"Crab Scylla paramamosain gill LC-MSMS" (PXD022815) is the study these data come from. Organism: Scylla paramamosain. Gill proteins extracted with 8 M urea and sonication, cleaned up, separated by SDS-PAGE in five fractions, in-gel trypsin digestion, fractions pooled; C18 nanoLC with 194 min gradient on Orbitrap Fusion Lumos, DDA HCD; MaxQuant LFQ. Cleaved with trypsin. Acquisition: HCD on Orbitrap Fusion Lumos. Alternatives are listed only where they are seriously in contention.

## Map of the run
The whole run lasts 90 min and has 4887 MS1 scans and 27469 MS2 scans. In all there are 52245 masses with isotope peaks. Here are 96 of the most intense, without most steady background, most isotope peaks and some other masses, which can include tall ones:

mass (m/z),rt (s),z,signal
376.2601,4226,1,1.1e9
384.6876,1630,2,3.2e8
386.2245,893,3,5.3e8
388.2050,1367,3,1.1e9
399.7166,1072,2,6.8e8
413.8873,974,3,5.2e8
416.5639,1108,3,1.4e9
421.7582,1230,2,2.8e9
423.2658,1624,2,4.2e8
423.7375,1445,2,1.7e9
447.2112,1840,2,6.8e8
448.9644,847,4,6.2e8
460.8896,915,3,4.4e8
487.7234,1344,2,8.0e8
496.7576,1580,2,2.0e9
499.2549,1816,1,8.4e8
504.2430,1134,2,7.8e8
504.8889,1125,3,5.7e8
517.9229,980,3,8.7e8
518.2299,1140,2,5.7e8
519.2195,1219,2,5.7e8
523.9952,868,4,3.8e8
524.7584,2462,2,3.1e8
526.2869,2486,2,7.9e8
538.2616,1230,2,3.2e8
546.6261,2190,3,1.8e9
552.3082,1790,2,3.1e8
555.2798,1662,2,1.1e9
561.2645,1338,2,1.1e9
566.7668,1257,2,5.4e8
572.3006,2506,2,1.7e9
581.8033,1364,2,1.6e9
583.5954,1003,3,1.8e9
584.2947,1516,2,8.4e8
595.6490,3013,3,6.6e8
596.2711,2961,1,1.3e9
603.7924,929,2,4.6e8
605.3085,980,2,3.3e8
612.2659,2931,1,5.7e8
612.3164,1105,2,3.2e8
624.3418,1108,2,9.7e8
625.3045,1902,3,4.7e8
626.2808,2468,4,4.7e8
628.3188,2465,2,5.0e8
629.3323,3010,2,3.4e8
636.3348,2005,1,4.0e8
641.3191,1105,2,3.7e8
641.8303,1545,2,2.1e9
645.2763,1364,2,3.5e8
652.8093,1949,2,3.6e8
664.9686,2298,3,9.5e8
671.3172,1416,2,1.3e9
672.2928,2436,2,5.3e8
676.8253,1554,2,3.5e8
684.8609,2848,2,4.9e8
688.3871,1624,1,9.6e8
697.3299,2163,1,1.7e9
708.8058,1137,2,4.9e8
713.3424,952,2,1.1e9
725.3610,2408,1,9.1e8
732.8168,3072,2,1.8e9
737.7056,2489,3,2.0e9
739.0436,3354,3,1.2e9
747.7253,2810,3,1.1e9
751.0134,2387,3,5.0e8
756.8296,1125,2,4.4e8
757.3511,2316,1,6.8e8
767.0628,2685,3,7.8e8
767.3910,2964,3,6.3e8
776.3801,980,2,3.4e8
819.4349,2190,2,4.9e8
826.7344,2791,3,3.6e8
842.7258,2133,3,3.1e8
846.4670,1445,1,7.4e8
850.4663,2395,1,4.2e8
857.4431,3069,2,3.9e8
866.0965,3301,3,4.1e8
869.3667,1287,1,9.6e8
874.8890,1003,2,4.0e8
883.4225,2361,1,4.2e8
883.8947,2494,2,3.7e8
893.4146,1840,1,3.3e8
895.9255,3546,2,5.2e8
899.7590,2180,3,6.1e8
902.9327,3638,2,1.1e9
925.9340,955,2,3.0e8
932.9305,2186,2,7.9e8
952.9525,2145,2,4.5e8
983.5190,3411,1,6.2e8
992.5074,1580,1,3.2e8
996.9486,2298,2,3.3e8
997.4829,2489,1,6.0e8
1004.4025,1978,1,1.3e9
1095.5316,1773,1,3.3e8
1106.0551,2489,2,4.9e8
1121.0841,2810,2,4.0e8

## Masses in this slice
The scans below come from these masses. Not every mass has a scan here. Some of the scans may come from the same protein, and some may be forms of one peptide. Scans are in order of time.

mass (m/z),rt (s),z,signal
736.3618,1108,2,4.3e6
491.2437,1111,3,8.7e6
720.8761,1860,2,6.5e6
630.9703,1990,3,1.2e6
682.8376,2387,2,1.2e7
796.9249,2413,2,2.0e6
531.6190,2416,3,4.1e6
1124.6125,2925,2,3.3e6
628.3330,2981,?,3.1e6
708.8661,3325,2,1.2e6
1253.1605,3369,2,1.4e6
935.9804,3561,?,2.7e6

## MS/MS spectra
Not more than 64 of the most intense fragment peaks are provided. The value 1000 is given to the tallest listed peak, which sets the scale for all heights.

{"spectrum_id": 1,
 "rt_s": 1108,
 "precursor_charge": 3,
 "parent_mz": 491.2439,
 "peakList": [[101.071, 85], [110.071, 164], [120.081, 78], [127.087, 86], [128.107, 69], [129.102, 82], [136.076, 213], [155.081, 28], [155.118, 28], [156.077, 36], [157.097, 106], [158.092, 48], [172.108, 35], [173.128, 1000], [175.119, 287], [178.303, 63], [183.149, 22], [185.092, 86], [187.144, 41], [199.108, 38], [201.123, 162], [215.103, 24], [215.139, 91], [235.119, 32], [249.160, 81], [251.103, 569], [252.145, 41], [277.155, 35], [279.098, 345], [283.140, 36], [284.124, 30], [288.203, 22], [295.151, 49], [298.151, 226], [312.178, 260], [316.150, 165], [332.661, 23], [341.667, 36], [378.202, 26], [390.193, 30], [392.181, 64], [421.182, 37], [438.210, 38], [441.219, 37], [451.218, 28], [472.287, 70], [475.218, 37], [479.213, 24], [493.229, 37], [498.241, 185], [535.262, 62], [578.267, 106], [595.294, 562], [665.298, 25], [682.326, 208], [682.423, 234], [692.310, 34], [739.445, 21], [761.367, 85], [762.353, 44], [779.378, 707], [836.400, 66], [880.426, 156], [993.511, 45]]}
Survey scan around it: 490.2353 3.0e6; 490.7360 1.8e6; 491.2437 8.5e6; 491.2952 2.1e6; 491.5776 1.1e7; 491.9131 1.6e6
Assigned peaks:
- y_1 +R, 175.119
- y_2 +H, 312.178
- y_3 +E, 441.219
- y_4 +G, 498.241
- y_5 +P, 595.294
- y_5²⁺, 298.151
- y_6 +S, 682.326
- y_6²⁺, 341.667
- y_7 +P, 779.378
- y_7²⁺, 390.193
- y_8 +T, 880.426
- y_9 +L, 993.511
- b_2 +TV, 201.123
- b_3 +D, 316.150
- b_4 +Y, 479.213
- y_1-NH3, 158.092
- y_2-NH3, 295.151
- y_5-NH3, 578.267
- y_6-NH3, 665.298
- y_6-H2O²⁺, 332.661
- y_7-H2O, 761.367
- y_7-NH3, 762.353
- a_2, 173.128
- a_4, 451.218
- internal PG-CO, 127.087
- internal PG, 155.081
- internal PS-CO, 157.097
- internal PS, 185.092
- internal LT-CO, 187.144
- internal TP, 199.108
- internal VD, 215.103
- internal LT, 215.139
- internal YL-CO, 249.160
- internal DY-CO, 251.103
- internal YL, 277.155
- internal DY, 279.098
- internal PGE, 284.124
- internal YLT, 378.202
- internal DYL, 392.181
- internal PGEH, 421.182
- internal DYLT, 493.229
- H immonium, 110.071
- Y immonium, 136.076
Peptide call: TVDYLTPSPGEHR
Estimated confidence: confident, 99%
Source protein: Calponin-homology (CH) domain-containing protein (O3P69_012876, A0AAW0TUK1)

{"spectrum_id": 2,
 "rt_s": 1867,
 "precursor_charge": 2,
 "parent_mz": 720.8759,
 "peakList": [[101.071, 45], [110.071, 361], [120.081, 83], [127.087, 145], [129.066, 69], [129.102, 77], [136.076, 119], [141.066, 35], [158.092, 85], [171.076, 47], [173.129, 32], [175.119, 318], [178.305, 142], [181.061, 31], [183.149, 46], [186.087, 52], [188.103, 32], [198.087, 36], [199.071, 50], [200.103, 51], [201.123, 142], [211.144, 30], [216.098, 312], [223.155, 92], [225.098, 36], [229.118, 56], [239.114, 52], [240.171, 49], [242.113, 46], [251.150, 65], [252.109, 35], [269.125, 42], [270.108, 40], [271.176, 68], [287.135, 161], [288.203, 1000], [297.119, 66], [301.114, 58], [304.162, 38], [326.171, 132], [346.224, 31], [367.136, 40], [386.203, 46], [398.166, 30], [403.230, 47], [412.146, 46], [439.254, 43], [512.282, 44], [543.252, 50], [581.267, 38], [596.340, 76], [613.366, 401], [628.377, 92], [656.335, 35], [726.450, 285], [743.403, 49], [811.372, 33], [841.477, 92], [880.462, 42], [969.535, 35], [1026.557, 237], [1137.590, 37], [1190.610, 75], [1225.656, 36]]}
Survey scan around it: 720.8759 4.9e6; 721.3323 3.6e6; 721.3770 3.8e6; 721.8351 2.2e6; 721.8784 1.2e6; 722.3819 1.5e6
Assigned peaks:
- y_1 +R, 175.119
- y_2 +I, 288.203
- y_3 +D, 403.230
- y_5 +PI, 613.366
- y_6 +I, 726.450
- y_7 +D, 841.477
- y_8 +Q, 969.535
- y_9 +G, 1026.557
- y_11 +AQ, 1225.656
- b_2 +TN, 216.098
- b_3 +A, 287.135
- y_1-NH3, 158.092
- y_2-NH3, 271.176
- y_3-NH3, 386.203
- y_5-NH3, 596.340
- y_10-NH3, 1137.590
- b_2-H2O, 198.087
- b_2-NH3, 199.071
- b_3-H2O, 269.125
- b_3-NH3, 270.108
- b_4-NH3, 398.166
- a_2, 188.103
- internal IP-CO, 183.149
- internal NA, 186.087
- internal AQ, 200.103
- internal DI-CO, 201.123
- internal IP, 211.144
- internal DI, 229.118
- internal GQD, 301.114
- internal DIP, 326.171
- internal DIPI, 439.254
- Q immonium, 101.071
Peptide call: TNAQGQDIPIDIR
Estimated confidence: confident, 99%
Source protein: Calponin-homology (CH) domain-containing protein (O3P69_012876, A0AAW0TUK1)

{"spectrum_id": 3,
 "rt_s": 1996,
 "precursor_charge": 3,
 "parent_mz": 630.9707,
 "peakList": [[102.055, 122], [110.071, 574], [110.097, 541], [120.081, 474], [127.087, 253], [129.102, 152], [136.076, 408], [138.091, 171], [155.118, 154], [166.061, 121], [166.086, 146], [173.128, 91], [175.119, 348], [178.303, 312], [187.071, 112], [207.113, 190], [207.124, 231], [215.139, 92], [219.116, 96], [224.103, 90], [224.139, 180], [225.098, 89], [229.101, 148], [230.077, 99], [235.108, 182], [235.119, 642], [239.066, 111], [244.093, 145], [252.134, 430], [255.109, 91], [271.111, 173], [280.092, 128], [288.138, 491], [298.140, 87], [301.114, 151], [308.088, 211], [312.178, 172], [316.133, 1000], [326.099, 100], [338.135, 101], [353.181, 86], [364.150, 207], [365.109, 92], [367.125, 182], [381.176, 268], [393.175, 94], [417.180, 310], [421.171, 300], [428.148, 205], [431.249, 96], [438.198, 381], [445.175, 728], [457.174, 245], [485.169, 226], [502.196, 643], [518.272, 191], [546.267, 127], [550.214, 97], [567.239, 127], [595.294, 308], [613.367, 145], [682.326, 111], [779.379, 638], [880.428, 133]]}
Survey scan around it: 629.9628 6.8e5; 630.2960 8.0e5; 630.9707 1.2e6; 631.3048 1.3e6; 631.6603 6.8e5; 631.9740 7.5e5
Compared with scan 1, the neutral mass is about 419.18 Da heavier. Shared peaks include that scan's y_1, y_2, y_5, y_6, y_7 and y_8.
Assigned peaks:
- y_1 +R, 175.119
- y_2 +H, 312.178
- y_5 +PGE, 595.294
- y_6 +S, 682.326
- y_7 +P, 779.379
- y_8 +T, 880.428
- b_3-H2O, 255.109
- E immonium, 102.055
- H immonium, 110.071
- F immonium, 120.081
- Y immonium, 136.076
Peptide call: NGTFTVDYLTPSPGEHR
Estimated confidence: fairly confident, 90%
Source protein: Calponin-homology (CH) domain-containing protein (O3P69_012876, A0AAW0TUK1)

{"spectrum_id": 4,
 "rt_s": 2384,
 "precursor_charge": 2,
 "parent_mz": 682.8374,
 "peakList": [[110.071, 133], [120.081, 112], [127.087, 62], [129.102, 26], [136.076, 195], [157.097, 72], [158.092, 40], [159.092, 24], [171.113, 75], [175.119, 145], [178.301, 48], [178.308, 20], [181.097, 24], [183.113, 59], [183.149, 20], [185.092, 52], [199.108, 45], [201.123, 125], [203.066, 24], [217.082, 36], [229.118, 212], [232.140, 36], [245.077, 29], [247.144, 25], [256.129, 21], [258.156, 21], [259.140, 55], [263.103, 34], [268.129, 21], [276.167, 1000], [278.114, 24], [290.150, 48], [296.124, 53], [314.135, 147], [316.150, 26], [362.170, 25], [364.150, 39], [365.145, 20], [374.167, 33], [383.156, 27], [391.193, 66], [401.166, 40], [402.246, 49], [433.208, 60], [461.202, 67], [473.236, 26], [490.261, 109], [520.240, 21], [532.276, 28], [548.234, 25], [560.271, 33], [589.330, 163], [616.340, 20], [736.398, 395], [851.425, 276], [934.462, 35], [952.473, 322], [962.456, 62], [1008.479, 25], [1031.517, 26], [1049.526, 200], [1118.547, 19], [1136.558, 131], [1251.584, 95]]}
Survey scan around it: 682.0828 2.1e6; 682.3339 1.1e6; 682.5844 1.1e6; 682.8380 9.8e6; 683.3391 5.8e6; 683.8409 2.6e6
Assigned peaks:
- y_1 +R, 175.119
- y_2 +T, 276.167
- y_3 +D, 391.193
- y_4 +V, 490.261
- y_5 +V, 589.330
- y_6 +F, 736.398
- y_7 +D, 851.425
- y_8 +T, 952.473
- y_9 +P, 1049.526
- y_10 +S, 1136.558
- y_11 +D, 1251.584
- b_2 +ID, 229.118
- b_3 +S, 316.150
- y_1-NH3, 158.092
- y_2-H2O, 258.156
- y_2-NH3, 259.140
- y_3-NH3, 374.167
- y_4-NH3, 473.236
- y_8-H2O, 934.462
- y_9-H2O, 1031.517
- y_10-H2O, 1118.547
- y_10-NH3²⁺, 560.271
- a_2, 201.123
- internal SP-CO, 157.097
- internal PT-CO, 171.113
- internal PT-H2O, 181.097
- internal SP, 185.092
- internal PT, 199.108
- internal DS, 203.066
- internal TD, 217.082
- internal FV, 247.144
- internal DF, 263.103
- internal PTD-H2O, 296.124
- internal PTD, 314.135
- internal DFV, 362.170
- internal TDF, 364.150
- internal DSPT, 401.166
- internal PTDF, 461.202
- F immonium, 120.081
Peptide call: IDSPTDFVVDTR
Estimated confidence: confident, 99%
Source protein: Calponin-homology (CH) domain-containing protein (O3P69_012876, A0AAW0TUK1)

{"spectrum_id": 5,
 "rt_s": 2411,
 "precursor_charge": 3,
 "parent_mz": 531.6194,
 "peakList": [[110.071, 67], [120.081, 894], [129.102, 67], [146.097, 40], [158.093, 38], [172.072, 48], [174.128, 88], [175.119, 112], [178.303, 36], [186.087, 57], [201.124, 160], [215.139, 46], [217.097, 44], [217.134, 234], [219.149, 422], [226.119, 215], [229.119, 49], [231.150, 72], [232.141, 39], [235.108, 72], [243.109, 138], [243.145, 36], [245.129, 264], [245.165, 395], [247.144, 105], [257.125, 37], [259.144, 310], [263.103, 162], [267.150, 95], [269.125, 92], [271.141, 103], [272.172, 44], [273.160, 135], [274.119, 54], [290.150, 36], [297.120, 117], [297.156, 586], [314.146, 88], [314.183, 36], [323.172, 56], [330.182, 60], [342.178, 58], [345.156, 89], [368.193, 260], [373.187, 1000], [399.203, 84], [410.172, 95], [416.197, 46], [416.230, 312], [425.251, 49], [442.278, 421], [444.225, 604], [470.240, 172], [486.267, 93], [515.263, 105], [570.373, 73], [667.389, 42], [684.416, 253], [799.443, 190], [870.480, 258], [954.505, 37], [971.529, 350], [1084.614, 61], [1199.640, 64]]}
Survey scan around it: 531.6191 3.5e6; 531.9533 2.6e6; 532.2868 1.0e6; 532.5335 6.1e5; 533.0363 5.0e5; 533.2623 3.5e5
Assigned peaks:
- y_1 +R, 175.119
- y_2 +G, 232.141
- y_4 +PL, 442.278
- y_5 +K, 570.373
- y_6 +N, 684.416
- y_7 +D, 799.443
- y_8 +A, 870.480
- y_9 +T, 971.529
- y_9²⁺, 486.267
- y_10 +I, 1084.614
- y_11 +D, 1199.640
- b_2 +VF, 247.144
- y_1-NH3, 158.093
- y_4-NH3, 425.251
- y_6-NH3, 667.389
- y_9-NH3, 954.505
- a_2, 219.149
- internal FFD, 410.172
- F immonium, 120.081
Peptide call: VFFDITADNKPLGR
Estimated confidence: confident, 99%
Source protein: Peptidyl-prolyl cis-trans isomerase (J7K1F3)

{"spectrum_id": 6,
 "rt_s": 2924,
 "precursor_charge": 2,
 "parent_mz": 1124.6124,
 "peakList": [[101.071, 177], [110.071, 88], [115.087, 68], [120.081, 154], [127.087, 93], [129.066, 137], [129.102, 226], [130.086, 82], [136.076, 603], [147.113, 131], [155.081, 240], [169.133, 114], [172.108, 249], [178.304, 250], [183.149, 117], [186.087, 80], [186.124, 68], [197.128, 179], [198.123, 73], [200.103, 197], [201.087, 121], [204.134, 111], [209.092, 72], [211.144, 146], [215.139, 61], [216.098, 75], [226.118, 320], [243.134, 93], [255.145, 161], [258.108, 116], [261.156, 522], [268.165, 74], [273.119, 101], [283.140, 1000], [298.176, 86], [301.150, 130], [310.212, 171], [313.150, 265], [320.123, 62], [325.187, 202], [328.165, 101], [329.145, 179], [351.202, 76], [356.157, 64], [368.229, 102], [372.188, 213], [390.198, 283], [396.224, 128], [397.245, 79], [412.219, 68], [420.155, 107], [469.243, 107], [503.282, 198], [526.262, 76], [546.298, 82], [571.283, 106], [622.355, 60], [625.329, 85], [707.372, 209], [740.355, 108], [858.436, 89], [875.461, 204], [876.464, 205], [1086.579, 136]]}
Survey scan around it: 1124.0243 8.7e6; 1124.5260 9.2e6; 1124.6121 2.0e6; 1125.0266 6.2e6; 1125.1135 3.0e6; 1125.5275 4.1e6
Assigned peaks:
- y_1 +K, 147.113
- y_10, 1086.579
- b_2 +AG, 129.066
- b_3 +A, 200.103
- b_4 +E, 329.145
- y_1-H2O, 129.102
- y_1-NH3, 130.086
- a_2, 101.071
- a_3, 172.108
- a_4, 301.150
Peptide call: AGAEIPQSPIVVPVQSNVDVTK
Estimated confidence: doubtful, 35%
Source protein: Calponin-homology (CH) domain-containing protein (O3P69_012876, A0AAW0TUK1), if the peptide is right

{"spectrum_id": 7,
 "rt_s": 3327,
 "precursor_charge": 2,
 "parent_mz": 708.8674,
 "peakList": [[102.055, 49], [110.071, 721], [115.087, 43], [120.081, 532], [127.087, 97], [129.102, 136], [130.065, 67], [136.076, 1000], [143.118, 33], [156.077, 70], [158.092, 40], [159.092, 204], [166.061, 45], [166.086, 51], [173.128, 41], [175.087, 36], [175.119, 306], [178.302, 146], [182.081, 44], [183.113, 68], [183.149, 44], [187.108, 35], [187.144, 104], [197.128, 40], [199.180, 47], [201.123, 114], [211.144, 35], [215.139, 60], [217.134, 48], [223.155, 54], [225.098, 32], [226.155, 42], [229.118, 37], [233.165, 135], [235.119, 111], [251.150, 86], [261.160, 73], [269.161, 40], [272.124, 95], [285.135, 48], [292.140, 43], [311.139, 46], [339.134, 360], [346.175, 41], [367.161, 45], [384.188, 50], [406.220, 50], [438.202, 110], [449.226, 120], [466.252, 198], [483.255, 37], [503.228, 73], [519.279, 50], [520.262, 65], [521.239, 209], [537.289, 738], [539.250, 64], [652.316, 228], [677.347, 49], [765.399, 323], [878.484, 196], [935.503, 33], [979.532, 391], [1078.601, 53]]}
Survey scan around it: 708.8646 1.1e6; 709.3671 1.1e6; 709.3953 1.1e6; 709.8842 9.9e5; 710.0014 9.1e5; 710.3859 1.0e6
Assigned peaks:
- y_1 +R, 175.119
- y_4 +PGH, 466.252
- y_5 +A, 537.289
- y_6 +D, 652.316
- y_7 +I, 765.399
- y_8 +I, 878.484
- y_9 +T, 979.532
- y_10 +V, 1078.601
- b_2 +(+27.99)-FY, 339.134
- b_3 +V, 438.202
- b_4 +T, 539.250
- y_1-NH3, 158.092
- y_4-NH3, 449.226
- y_5-NH3, 520.262
- b_4-H2O, 521.239
- a_2, 311.139
- internal VT-CO, 173.128
- internal VT-H2O, 183.113
- internal TI-CO, 187.144
- internal TI-H2O, 197.128
- internal VT, 201.123
- internal TI, 215.139
- internal ID, 229.118
- internal PGH, 292.140
- H immonium, 110.071
- F immonium, 120.081
- Y immonium, 136.076
Peptide call: (+27.99)-FYVTIIDAPGHR
Estimated confidence: fairly confident, 85%
Source protein: Elongation factor 1-alpha (O3P69_014896, I6UGH0)

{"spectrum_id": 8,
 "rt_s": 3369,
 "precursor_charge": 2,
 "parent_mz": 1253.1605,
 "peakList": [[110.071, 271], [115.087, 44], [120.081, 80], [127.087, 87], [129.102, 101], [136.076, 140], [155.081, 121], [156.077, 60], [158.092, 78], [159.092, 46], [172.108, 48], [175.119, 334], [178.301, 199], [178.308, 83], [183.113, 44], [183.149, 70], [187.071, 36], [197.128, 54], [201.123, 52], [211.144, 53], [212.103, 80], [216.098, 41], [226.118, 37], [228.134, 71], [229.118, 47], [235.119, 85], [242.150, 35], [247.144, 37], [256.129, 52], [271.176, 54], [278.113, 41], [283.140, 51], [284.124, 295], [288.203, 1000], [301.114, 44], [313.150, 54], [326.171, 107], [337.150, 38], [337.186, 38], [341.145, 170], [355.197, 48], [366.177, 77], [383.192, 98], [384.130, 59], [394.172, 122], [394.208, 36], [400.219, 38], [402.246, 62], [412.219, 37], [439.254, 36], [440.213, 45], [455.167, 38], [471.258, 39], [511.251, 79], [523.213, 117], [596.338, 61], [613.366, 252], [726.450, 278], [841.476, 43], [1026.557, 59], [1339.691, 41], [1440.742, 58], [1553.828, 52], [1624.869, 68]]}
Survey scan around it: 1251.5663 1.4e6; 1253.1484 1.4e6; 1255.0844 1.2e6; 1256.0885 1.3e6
Against scan 2, the neutral mass is about 1064.57 Da heavier. Shared peaks include that scan's y_1, y_2, y_5, y_6, y_7 and y_9.
Assigned peaks:
- y_1 +R, 175.119
- y_2 +I, 288.203
- y_5 +PID, 613.366
- y_6 +I, 726.450
- y_7 +D, 841.476
- y_9 +GQ, 1026.557
- y_12 +NAQ, 1339.691
- y_13 +T, 1440.742
- y_14 +L, 1553.828
- y_15 +A, 1624.869
- y_1-NH3, 158.092
- y_2-NH3, 271.176
- y_5-NH3, 596.338
- b_4-H2O, 337.150
- b_5-H2O, 394.172
- b_6-H2O, 523.213
- internal GP-CO, 127.087
- internal GP, 155.081
- internal IP-CO, 183.149
- internal GE, 187.071
- internal EV-CO, 201.123
- internal IP, 211.144
- internal GPG, 212.103
- internal TN, 216.098
- internal AGP, 226.118
- internal VQ, 228.134
- internal EV, 229.118
- internal QI, 242.150
- internal AGPG, 283.140
- internal PGE, 284.124
- internal GQD, 301.114
- internal DIP, 326.171
- internal GPGE, 341.145
- internal PGEV, 383.192
- internal ALTN, 400.219
- internal DIPI, 439.254
- internal PGEVQ, 511.251
Peptide call: EAGPGEVQIALTNAQGQDIPIDIR
Estimated confidence: fairly confident, 90%
Source protein: Calponin-homology (CH) domain-containing protein (O3P69_012876, A0AAW0TUK1)

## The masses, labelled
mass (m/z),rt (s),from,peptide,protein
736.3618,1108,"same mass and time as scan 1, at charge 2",TVDYLTPSPGEHR,Calponin-homology (CH) domain-containing protein (A0AAW0TUK1)
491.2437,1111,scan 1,TVDYLTPSPGEHR,Calponin-homology (CH) domain-containing protein (A0AAW0TUK1)
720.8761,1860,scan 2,TNAQGQDIPIDIR,Calponin-homology (CH) domain-containing protein (A0AAW0TUK1)
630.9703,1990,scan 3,NGTFTVDYLTPSPGEHR,Calponin-homology (CH) domain-containing protein (A0AAW0TUK1)
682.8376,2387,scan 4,IDSPTDFVVDTR,Calponin-homology (CH) domain-containing protein (A0AAW0TUK1)
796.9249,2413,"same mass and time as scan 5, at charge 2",VFFDITADNKPLGR,Peptidyl-prolyl cis-trans isomerase (J7K1F3)
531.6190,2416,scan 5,VFFDITADNKPLGR,Peptidyl-prolyl cis-trans isomerase (J7K1F3)
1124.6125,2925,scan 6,AGAEIPQSPIVVPVQSNVDVTK (only a guess),"Calponin-homology (CH) domain-containing protein (A0AAW0TUK1), if the peptide is right"
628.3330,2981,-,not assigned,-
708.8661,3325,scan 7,(+27.99)-FYVTIIDAPGHR,Elongation factor 1-alpha (I6UGH0)
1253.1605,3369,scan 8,EAGPGEVQIALTNAQGQDIPIDIR,Calponin-homology (CH) domain-containing protein (A0AAW0TUK1)
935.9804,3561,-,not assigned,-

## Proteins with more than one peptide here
- Scans 1, 2, 3, 4 and 8: 5 peptides of Calponin-homology (CH) domain-containing protein (O3P69_012876, A0AAW0TUK1). These scans cover residues 789-812, 816-832 and 1062-1073 of its 1153 residues. Scan 6 may belong here too.